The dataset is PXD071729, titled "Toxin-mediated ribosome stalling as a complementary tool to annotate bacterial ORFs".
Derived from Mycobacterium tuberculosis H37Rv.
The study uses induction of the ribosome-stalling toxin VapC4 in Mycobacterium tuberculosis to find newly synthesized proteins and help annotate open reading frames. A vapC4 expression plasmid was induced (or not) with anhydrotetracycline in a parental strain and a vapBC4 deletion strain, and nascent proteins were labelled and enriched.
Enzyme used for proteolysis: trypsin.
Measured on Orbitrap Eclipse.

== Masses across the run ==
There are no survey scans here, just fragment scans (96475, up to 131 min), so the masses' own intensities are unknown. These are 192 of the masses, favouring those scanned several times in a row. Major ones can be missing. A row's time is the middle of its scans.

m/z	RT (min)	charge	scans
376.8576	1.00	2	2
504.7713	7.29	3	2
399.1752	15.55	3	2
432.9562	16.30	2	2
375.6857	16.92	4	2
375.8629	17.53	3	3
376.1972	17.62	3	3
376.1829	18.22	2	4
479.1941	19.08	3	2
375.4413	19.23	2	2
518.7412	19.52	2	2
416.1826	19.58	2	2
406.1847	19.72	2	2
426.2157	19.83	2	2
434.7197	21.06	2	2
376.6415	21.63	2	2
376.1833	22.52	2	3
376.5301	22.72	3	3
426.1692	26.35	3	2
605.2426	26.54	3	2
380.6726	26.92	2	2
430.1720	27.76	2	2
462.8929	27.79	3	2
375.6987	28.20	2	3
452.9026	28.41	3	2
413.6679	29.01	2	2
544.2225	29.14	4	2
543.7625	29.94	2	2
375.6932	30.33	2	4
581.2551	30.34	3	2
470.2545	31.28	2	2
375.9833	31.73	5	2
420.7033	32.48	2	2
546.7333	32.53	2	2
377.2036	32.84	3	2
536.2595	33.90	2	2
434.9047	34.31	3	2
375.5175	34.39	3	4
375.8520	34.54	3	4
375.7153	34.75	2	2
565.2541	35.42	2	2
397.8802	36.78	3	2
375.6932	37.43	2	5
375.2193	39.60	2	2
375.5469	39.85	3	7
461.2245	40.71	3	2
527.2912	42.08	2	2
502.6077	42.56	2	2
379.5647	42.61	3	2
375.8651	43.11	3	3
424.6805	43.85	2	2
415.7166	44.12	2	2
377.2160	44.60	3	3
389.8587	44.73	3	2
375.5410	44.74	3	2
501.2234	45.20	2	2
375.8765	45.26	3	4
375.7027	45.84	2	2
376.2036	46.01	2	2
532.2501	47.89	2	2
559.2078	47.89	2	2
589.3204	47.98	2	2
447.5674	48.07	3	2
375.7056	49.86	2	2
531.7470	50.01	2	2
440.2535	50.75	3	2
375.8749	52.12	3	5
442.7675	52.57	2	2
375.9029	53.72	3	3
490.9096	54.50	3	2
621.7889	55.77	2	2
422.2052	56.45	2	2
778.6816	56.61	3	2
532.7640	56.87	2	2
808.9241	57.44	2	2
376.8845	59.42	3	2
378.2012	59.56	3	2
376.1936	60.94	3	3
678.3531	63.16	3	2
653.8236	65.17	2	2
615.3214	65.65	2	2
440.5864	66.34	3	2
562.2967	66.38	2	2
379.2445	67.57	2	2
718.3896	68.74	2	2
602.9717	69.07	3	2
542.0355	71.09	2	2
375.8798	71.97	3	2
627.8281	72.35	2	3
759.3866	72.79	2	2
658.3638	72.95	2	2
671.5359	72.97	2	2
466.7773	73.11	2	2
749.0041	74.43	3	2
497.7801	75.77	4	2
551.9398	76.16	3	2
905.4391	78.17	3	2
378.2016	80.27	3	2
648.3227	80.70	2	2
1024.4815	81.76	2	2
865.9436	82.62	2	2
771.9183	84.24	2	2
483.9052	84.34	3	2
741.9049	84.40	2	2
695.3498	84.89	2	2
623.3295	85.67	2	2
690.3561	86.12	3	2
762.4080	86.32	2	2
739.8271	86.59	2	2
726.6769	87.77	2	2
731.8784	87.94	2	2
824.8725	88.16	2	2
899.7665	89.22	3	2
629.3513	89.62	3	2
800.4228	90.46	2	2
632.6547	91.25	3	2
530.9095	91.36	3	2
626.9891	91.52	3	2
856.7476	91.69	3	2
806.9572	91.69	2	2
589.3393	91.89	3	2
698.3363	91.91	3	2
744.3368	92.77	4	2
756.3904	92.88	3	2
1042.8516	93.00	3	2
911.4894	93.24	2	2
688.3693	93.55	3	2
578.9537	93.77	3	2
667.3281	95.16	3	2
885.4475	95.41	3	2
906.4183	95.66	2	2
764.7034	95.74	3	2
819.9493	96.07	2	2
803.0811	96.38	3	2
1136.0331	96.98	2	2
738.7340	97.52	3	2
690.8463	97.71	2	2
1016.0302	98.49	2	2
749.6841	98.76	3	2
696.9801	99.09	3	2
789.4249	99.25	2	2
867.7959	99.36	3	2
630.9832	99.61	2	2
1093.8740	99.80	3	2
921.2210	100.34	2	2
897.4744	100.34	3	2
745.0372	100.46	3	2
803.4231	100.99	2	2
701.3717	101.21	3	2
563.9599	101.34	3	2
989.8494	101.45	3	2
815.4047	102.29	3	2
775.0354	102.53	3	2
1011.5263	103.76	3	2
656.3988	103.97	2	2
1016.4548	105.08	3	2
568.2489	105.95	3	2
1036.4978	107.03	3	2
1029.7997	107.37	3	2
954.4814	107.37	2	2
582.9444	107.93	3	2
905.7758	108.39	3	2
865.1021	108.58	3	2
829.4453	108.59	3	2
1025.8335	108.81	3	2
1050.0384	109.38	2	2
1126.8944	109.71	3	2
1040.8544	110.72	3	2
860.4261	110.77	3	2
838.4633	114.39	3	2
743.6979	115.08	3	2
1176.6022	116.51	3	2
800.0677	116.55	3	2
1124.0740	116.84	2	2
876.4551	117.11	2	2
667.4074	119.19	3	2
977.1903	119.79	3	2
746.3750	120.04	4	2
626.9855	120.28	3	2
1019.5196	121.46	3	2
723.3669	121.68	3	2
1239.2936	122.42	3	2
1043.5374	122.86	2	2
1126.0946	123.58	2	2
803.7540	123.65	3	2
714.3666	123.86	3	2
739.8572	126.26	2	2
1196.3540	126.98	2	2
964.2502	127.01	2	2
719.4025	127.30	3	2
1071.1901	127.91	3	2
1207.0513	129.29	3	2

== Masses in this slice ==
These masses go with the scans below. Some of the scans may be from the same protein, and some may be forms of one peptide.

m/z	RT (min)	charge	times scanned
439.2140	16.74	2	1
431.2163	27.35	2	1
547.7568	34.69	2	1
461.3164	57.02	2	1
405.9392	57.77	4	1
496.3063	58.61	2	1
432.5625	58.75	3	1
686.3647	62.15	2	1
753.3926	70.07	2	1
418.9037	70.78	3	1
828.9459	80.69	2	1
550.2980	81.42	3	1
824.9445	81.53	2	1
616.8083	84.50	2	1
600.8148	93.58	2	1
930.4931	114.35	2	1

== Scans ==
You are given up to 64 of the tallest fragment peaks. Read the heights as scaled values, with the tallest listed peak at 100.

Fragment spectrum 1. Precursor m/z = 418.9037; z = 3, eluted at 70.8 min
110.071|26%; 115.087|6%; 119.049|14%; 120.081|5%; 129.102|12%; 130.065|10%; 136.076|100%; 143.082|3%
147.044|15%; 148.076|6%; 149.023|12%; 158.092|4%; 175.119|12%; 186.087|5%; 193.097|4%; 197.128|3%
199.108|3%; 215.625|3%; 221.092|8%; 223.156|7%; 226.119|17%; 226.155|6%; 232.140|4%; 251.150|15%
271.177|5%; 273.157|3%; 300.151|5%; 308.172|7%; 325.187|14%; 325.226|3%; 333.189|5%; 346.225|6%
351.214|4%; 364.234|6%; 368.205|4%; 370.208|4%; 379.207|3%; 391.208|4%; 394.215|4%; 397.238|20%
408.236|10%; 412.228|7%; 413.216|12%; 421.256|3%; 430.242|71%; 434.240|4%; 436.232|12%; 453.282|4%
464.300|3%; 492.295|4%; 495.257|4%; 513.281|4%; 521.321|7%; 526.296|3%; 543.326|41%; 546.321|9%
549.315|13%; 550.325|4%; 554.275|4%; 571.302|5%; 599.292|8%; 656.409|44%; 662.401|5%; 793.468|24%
Rank 1: YGAGLHLIPTGR
Certainty: 99%
Protein: Antitoxin VapB27 (vapB27, O07779)
Matched peaks:
y1	175.119
y2	232.140
y3	333.189
y4	430.242
y4++	215.625
y5	543.326
y6	656.409
y7	793.468
y7++	397.238
y11++	546.321
b2	221.092
b6	599.292
b6++	300.151
y1-NH3	158.092
y4-H2O	412.228
y4-NH3	413.216
y5-NH3	526.296
a2	193.097
a6	571.302
GAG internal	186.087
PT internal	199.108
LH-CO internal	223.156
LH internal	251.150
GLH internal	308.172
LHL internal	364.234
AGLH internal	379.207
GLHL internal	421.256
H immonium	110.071
Y immonium	136.076

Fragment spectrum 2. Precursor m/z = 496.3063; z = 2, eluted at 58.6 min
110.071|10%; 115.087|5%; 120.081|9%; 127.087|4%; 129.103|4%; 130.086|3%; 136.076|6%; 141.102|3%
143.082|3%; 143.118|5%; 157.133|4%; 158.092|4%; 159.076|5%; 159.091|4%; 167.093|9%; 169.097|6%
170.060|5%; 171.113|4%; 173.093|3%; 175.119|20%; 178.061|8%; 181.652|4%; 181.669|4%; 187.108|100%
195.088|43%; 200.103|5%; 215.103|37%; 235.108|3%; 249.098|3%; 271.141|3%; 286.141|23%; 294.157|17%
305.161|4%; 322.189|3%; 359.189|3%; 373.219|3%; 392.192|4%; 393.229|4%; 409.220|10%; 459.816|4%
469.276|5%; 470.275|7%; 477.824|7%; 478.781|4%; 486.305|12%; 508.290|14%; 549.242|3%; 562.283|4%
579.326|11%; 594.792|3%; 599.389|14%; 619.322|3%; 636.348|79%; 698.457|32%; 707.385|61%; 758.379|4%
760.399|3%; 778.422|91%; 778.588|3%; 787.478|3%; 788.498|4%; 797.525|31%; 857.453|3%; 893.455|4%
Rank 1: GHVVLPLTR
Certainty: 99%
Protein: Probable transcriptional regulatory protein Mce1R (Probably GntR-family) (mce1R, Q79G00)
Matched peaks:
y1	175.119
y4	486.305
y5	599.389
y6	698.457
y7	797.525
b2	195.088
b3	294.157
b4	393.229
y1-NH3	158.092
y4-NH3	469.276
a2	167.093
H immonium	110.071
Apparently also in the isolation window: DVAAGAVSFR/2 at m/z 496.76, with b2 215.103, b3 286.141, y2 322.189, y3 409.220, y4 508.290, y5 579.326, y6 636.348, y7 707.385, y8 778.422

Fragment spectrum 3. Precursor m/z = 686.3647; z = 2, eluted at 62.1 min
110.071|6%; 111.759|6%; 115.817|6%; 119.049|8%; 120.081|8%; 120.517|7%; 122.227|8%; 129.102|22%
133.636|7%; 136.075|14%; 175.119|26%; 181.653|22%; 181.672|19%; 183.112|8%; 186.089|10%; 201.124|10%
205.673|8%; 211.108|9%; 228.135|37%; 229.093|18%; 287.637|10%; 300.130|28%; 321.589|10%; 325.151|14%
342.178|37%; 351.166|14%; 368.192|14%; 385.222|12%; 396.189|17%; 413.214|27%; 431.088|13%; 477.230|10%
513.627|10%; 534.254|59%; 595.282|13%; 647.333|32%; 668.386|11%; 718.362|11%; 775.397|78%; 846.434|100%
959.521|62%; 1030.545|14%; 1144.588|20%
Rank 1: INNALAGAIGSGDAK
Certainty: 99%
Protein: Probable transcriptional regulatory protein Mce1R (Probably GntR-family) (mce1R, Q79G00)
Matched peaks:
y5	477.230
y6	534.254
y7	647.333
y8	718.362
y9	775.397
y10	846.434
y11	959.521
y12	1030.545
y13	1144.588
b2	228.135
b3	342.178
b4	413.214
y1-H2O	129.102
y2-NH3	201.124
b2-NH3	211.108
b3-NH3	325.151
b4-NH3	396.189
a4	385.222
NA internal	186.089
NN internal	229.093
NNA internal	300.130

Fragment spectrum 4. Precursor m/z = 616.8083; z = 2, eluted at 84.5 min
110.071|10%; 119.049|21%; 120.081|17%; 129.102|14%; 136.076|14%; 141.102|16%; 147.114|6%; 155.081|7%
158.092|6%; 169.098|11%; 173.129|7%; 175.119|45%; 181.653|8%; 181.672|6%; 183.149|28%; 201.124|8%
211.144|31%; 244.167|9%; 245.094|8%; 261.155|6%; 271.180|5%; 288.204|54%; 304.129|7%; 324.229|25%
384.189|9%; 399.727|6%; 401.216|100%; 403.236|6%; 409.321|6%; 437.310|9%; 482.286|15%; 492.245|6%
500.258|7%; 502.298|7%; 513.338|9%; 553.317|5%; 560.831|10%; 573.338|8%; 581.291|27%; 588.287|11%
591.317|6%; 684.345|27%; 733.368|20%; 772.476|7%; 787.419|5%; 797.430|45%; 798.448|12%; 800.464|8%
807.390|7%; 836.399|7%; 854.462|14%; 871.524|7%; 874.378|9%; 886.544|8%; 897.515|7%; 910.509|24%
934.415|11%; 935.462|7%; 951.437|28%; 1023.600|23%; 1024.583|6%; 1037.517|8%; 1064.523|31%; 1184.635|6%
Rank 1: APLW[+31.9898]C[+57.0215]AVDLR
Certainty: 90%
Protein: 2-isopropylmalate synthase (leuA, P9WQB3)
Matched peaks:
y1	175.119
y2	288.204
y4	502.298
y5	573.338
y6	733.368
y7	951.437
y8	1064.523
y9++	581.291
b2	169.098
y1-NH3	158.092
y2-NH3	271.180
y7-NH3	934.415
a2	141.102

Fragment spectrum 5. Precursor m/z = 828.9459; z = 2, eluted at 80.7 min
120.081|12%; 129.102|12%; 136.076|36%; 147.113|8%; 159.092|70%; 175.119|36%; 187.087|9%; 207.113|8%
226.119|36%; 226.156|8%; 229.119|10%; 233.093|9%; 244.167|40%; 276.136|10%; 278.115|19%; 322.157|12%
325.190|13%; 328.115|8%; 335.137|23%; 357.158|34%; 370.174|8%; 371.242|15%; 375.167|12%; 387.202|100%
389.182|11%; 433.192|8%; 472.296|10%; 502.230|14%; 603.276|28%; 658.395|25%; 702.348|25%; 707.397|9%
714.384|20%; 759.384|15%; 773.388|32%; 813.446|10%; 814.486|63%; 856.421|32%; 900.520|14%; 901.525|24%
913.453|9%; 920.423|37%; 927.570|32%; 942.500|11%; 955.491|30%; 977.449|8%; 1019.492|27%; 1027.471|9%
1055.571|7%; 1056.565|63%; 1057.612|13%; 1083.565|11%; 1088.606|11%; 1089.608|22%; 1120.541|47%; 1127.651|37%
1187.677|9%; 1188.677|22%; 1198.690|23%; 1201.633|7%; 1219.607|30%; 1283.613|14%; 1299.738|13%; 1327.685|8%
Rank 1: LDETAAELGVSVTPVR
Certainty: 99%
Protein: Probable transcriptional regulatory protein Mce1R (Probably GntR-family) (mce1R, Q79G00)
Matched peaks:
y1	175.119
y3	371.242
y4	472.296
y6	658.395
y8	814.486
y9	927.570
y11	1127.651
y12	1198.690
y13	1299.738
b2	229.119
Apparently also in the isolation window: STWYTVM[+15.9949]AVTDPDR/2 at m/z 829.38, with b3 375.167, y3 387.202, y4 502.230, y5 603.276, y6 702.348, y7 773.388, y8 920.423, y9 1019.492, y10 1120.541, y11 1283.613

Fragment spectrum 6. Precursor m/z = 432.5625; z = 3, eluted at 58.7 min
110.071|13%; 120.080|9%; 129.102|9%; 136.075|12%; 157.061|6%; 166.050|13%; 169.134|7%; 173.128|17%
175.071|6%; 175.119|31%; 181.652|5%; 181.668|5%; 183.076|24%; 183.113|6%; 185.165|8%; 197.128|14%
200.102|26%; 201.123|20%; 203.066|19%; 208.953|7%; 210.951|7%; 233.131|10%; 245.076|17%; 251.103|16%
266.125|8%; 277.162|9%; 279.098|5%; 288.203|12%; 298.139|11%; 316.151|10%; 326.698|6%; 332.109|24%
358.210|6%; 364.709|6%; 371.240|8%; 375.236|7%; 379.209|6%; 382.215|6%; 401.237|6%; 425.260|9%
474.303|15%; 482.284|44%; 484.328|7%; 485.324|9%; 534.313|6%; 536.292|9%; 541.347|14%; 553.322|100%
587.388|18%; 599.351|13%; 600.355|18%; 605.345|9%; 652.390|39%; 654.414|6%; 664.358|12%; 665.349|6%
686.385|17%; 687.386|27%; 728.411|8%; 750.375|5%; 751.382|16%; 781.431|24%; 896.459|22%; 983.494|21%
Rank 1: AQLSDEVAGHLR
Certainty: 99%
Protein: Probable transcriptional regulatory protein Mce1R (Probably GntR-family) (mce1R, Q79G00)
Matched peaks:
y1	175.119
y2	288.203
y3	425.260
y4	482.284
y5	553.322
y5++	277.162
y6	652.390
y6++	326.698
y7	781.431
y8	896.459
y9	983.494
b2	200.102
y4-NH3++	233.131
y5-NH3	536.292
b2-NH3	183.076
LS-CO internal	173.128
SD-CO internal	175.071
LS-H2O internal	183.113
LS internal	201.123
SD internal	203.066
DE internal	245.076
AGH internal	266.125
LSD-H2O internal	298.139
LSD internal	316.151
SDE internal	332.109
AGHL internal	379.209
H immonium	110.071

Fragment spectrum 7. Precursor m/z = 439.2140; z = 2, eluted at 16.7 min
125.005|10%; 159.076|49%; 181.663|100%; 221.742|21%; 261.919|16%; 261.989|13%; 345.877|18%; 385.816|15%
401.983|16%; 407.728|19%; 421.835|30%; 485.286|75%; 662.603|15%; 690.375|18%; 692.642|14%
Rank 1: ASSM[+15.9949]PVNR
Certainty: 90%
Protein: 2-isopropylmalate synthase (leuA, P9WQB3)
Matched peaks:
y4	485.286
b2	159.076

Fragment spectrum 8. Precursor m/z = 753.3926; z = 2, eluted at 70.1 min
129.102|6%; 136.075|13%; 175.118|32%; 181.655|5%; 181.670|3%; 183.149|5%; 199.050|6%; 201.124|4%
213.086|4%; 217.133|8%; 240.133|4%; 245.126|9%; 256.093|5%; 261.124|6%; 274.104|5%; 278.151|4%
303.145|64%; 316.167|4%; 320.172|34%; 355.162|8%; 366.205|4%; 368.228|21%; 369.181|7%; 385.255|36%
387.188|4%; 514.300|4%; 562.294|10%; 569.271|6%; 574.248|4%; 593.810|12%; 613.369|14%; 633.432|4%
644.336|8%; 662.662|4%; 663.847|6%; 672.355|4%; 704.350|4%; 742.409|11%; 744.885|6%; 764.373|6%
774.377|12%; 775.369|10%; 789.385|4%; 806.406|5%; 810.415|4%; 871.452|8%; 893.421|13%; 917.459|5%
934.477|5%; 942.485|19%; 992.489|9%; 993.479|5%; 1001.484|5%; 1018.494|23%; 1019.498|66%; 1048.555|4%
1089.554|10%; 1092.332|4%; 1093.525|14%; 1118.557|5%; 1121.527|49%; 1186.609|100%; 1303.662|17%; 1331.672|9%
Rank 1: YRPFAEEVEPIR
Certainty: 99%
Protein: 2-isopropylmalate synthase (leuA, P9WQB3)
Matched peaks:
y1	175.118
y3	385.255
y4	514.300
y5	613.369
y6	742.409
y7	871.452
y8	942.485
y9	1089.554
y10	1186.609
y10++	593.810
b2	320.172
b6	764.373
b7	893.421
b8	992.489
b9	1121.527
b11	1331.672
y3-NH3	368.228
b2-NH3	303.145
a9	1093.525
a11	1303.662
precursor-NH3++	744.885
PF-CO internal	217.133
PF internal	245.126
PFA internal	316.167
PFAEE internal	574.248
Y immonium	136.075
Apparently also in the isolation window: LDGTVPFPDSATGAR/2 at m/z 752.38, with b4 387.188, y6 562.294, y8 774.377, y10 1018.494

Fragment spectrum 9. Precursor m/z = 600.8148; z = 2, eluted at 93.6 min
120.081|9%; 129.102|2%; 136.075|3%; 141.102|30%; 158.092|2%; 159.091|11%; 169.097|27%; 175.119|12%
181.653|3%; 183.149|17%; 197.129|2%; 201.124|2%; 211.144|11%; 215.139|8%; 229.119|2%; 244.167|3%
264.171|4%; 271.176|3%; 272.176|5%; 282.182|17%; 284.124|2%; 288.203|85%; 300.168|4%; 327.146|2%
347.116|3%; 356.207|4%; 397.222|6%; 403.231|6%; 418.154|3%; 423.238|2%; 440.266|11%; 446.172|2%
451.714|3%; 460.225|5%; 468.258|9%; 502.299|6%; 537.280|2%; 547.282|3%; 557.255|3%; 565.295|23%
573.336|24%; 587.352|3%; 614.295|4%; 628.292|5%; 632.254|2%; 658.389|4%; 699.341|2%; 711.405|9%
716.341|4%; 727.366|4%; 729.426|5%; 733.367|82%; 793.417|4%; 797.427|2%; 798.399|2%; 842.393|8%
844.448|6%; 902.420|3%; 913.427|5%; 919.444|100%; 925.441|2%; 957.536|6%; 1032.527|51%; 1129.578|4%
Compared with scan 4, the neutral mass is about 31.99 Da lighter. The peaks in common include scan 4's b2, y1, y2, y4, y5 and y6. Shifted by that mass, divided by the ion's charge: scan 4's y7 to 919.444, y8 to 1032.527, y9++ to 565.295.
Rank 1: APLWC[+57.0215]AVDLR
Certainty: 99%
Protein: 2-isopropylmalate synthase (leuA, P9WQB3)
Matched peaks:
y1	175.119
y2	288.203
y3	403.231
y4	502.299
y5	573.336
y6	733.367
y7	919.444
y7++	460.225
y8	1032.527
y9	1129.578
y9++	565.295
b2	169.097
b3	282.182
b4	468.258
b5	628.292
b7	798.399
b8	913.427
y1-NH3	158.092
y2-NH3	271.176
y6-NH3	716.341
y7-NH3	902.420
y7-NH3++	451.714
b3-H2O	264.171
a2	141.102
a4	440.266
PL-CO internal	183.149
DL-CO internal	201.124
PL internal	211.144
DL internal	229.119
LW-CO internal	272.176
LW internal	300.168
WC[+57.0215] internal	347.116
PLW internal	397.222
WC[+57.0215]A internal	418.154
C[+57.0215]AVD internal	446.172
PLWC[+57.0215] internal	557.255
W immonium	159.091
Apparently also in the isolation window: EILDAAGELLR/2 at m/z 600.34, with y5 587.352, y6 658.389, y7 729.426, y8 844.448, y9 957.536

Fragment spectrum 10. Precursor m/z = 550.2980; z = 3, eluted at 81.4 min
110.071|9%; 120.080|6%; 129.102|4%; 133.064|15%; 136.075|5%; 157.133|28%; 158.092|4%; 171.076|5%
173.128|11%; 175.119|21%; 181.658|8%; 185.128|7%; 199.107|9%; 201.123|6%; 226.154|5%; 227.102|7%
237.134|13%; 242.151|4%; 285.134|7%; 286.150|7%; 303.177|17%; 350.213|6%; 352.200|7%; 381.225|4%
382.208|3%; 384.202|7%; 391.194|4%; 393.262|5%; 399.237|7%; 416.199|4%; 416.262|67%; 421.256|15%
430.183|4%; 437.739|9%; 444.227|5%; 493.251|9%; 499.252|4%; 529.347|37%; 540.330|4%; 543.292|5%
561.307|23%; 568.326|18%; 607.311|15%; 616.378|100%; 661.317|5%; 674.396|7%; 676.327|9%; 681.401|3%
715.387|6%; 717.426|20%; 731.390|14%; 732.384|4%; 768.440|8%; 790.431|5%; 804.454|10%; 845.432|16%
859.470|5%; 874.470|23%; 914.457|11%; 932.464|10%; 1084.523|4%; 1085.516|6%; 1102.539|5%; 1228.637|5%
Rank 1: AIVHFYNSTSILQR
Certainty: 99%
Protein: 2-isopropylmalate synthase (leuA, P9WQB3)
Matched peaks:
y1	175.119
y2	303.177
y3	416.262
y4	529.347
y5	616.378
y6	717.426
y7	804.454
y10	1228.637
b2	185.128
b4	421.256
b5	568.326
b6	731.390
b7	845.432
b8	932.464
y1-NH3	158.092
y2-NH3	286.150
y3-NH3	399.237
y6-H2O++	350.213
b8-H2O	914.457
b10-H2O	1102.539
a2	157.133
a4	393.262
a5	540.330
SI-CO internal	173.128
SI internal	201.123
VH internal	237.134
LQ internal	242.151
HF internal	285.134
VHF internal	384.202
H immonium	110.071
F immonium	120.080
Y immonium	136.075

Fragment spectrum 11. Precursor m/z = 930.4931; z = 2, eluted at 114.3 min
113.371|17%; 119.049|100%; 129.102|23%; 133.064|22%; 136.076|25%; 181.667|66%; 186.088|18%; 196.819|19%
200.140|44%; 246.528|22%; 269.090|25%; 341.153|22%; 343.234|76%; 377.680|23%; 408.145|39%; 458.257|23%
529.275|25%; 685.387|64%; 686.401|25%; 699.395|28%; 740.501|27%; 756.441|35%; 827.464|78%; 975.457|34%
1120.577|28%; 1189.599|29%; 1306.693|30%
Rank 1: no confident match

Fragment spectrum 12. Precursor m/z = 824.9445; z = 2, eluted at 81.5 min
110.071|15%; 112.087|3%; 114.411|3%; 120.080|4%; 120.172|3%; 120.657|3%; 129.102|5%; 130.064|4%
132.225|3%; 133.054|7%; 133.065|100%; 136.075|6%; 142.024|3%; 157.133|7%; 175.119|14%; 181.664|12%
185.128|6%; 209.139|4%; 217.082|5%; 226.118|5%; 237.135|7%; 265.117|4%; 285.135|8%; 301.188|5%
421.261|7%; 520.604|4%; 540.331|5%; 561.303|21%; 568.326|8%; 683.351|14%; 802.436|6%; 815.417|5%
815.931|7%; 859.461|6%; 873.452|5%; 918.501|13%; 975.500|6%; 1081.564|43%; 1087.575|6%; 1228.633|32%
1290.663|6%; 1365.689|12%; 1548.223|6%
Same neutral mass as scan 10, in a different charge state and at about the same time. The peaks in common include scan 10's b2, b4, b5, y1 and y10.
Rank 1: AIVHFYNSTSILQR
Certainty: 90%
Protein: 2-isopropylmalate synthase (leuA, P9WQB3)
Matched peaks:
y1	175.119
y8	918.501
y9	1081.564
y10	1228.633
y11	1365.689
y11++	683.351
b2	185.128
b4	421.261
b5	568.326
a2	157.133
a5	540.331
precursor-H2O++	815.931
VH-CO internal	209.139
VH internal	237.135
HF internal	285.135
H immonium	110.071
R-NH3 immonium	112.087
F immonium	120.080
Y immonium	136.075

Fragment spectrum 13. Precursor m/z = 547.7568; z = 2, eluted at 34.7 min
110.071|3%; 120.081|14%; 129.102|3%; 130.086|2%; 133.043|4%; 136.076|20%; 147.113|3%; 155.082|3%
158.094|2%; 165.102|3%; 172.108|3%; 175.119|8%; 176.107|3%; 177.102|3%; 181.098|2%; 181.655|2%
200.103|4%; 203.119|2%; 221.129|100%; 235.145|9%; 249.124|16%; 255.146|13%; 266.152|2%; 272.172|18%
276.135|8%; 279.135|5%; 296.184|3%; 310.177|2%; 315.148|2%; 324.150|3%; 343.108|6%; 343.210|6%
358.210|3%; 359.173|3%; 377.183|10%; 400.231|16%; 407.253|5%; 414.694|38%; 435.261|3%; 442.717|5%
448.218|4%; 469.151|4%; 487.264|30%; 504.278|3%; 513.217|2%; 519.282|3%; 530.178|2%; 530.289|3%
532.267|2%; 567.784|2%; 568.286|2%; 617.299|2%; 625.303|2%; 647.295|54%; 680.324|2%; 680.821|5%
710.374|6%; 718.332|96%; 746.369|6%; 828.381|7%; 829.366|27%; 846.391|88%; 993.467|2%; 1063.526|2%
Rank 1: TFQAC[+57.0215]SGAPR
Certainty: 99%
Protein: 2-isopropylmalate synthase (leuA, P9WQB3)
Matched peaks:
y1	175.119
y2	272.172
y3	343.210
y4	400.231
y5	487.264
y6	647.295
y6++	324.150
y7	718.332
y8	846.391
y9	993.467
b2	249.124
b3	377.183
b4	448.218
y1-NH3	158.094
y2-NH3	255.146
y6-H2O++	315.148
y8-H2O	828.381
y8-NH3	829.366
y8-H2O++	414.694
b3-H2O	359.173
a2	221.129
QA-CO internal	172.108
QA internal	200.103
FQ internal	276.135
F immonium	120.081
C(cam) immonium	133.043

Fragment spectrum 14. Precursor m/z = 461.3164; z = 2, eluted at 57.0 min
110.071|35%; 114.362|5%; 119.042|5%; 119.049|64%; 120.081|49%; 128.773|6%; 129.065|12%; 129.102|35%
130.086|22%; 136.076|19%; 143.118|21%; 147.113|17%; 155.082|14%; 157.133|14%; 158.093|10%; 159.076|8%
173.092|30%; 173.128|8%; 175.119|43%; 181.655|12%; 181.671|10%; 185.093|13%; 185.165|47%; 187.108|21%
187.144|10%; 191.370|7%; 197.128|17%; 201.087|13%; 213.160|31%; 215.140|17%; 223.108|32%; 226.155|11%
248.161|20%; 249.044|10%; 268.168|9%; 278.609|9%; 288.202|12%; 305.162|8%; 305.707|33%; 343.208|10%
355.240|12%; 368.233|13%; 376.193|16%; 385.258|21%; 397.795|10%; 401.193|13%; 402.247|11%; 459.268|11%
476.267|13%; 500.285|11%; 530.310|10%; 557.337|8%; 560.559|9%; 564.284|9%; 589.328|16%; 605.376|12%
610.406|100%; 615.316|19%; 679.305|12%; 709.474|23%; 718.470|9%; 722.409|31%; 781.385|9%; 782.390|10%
Rank 1: IVVPKPLR
Certainty: 98%
Protein: Antitoxin VapB27 (vapB27, O07779)
Matched peaks:
y1	175.119
y2	288.202
y3	385.258
y5	610.406
y5++	305.707
y6	709.474
y6++	355.240
b2	213.160
y1-NH3	158.093
y3-NH3	368.233
a2	185.165

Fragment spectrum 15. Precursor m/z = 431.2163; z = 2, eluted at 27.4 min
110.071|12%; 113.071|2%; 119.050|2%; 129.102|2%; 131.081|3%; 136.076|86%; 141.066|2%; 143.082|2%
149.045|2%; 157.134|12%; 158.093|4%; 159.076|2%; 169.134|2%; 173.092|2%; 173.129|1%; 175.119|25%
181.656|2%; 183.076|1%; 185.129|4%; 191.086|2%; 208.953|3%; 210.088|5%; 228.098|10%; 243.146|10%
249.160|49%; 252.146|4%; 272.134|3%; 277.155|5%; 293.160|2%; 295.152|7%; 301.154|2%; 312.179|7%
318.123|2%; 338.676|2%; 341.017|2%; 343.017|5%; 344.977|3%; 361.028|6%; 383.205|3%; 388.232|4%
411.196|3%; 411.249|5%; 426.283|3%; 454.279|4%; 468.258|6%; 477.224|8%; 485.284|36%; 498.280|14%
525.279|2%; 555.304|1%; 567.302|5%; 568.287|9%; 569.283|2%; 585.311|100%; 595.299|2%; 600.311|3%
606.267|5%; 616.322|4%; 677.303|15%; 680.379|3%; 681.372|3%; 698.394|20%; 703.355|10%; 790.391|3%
Rank 1: ASSMPVNR
Certainty: 99%
Protein: 2-isopropylmalate synthase (leuA, P9WQB3)
Matched peaks:
y1	175.119
y3	388.232
y4	485.284
y4++	243.146
y5	616.322
y6	703.355
y7	790.391
b2	159.076
y1-NH3	158.093
y2-NH3	272.134
y4-NH3	468.258
b2-H2O	141.066
b3-H2O	228.098
a2	131.081
Apparently also in the isolation window: YLSSVHR/2 at m/z 431.23, with b2 277.155, y2 312.179, y3 411.249, y4 498.280, y5 585.311, y6 698.394

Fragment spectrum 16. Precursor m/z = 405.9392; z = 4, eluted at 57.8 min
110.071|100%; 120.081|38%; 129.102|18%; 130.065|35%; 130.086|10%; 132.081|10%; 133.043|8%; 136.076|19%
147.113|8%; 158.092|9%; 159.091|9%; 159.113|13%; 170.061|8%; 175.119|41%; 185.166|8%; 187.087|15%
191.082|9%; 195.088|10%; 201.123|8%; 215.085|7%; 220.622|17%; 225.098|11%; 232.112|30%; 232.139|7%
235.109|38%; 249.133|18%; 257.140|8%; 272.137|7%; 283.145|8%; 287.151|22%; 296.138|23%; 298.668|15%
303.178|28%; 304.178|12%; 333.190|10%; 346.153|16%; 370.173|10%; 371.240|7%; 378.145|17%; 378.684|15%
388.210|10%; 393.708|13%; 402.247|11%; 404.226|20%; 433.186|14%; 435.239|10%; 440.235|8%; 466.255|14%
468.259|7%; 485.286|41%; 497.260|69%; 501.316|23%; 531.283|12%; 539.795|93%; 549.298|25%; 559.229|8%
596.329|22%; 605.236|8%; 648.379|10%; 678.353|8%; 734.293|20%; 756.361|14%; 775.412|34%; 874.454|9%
Rank 1: EPHSWDLC[+57.0215]VGHAGR
Certainty: 99%
Protein: DUF3499 domain-containing protein (Rv3258c, O53351)
Matched peaks:
y1	175.119
y2	232.139
y3	303.178
y4	440.235
y4++	220.622
y5	497.260
y5++	249.133
y6	596.329
y6++	298.668
y7	756.361
y7++	378.684
y1-NH3	158.092
y7-NH3++	370.173
b3-H2O	346.153
b4-H2O	433.186
b6-H2O	734.293
H immonium	110.071
C(cam) immonium	133.043
W immonium	159.091

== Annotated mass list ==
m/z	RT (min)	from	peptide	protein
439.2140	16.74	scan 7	ASSM[+15.9949]PVNR	leuA
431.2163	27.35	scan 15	ASSMPVNR	leuA
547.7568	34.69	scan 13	TFQAC[+57.0215]SGAPR	leuA
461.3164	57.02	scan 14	IVVPKPLR	vapB27
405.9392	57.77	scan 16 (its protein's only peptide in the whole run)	EPHSWDLC[+57.0215]VGHAGR	DUF3499 domain-containing protein (O53351) (rests on one peptide)
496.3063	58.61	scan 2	GHVVLPLTR	mce1R
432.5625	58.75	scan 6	AQLSDEVAGHLR	mce1R
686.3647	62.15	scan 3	INNALAGAIGSGDAK	mce1R
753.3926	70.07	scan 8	YRPFAEEVEPIR	leuA
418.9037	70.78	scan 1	YGAGLHLIPTGR	vapB27
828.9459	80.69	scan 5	LDETAAELGVSVTPVR	mce1R
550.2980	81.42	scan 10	AIVHFYNSTSILQR	leuA
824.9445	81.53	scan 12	AIVHFYNSTSILQR	leuA
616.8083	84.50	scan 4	APLW[+31.9898]C[+57.0215]AVDLR	leuA
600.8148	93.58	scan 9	APLWC[+57.0215]AVDLR	leuA
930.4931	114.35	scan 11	unknown	-

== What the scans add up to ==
- Scans 1 and 14: 2 peptides of Antitoxin VapB27 (vapB27, O07779). These scans cover residues 11-18 and 34-45 of its 78 residues.
- Scans 2, 3, 5 and 6: 4 peptides of Probable transcriptional regulatory protein Mce1R (Probably GntR-family) (mce1R, Q79G00). These scans cover residues 18-29, 45-60, 79-87 and 123-137 of its 223 residues.
- Scans 4, 7, 8, 9, 10, 12, 13 and 15: 5 peptides of 2-isopropylmalate synthase (leuA, P9WQB3). These scans cover residues 38-57, 71-80 and 154-177 of its 644 residues.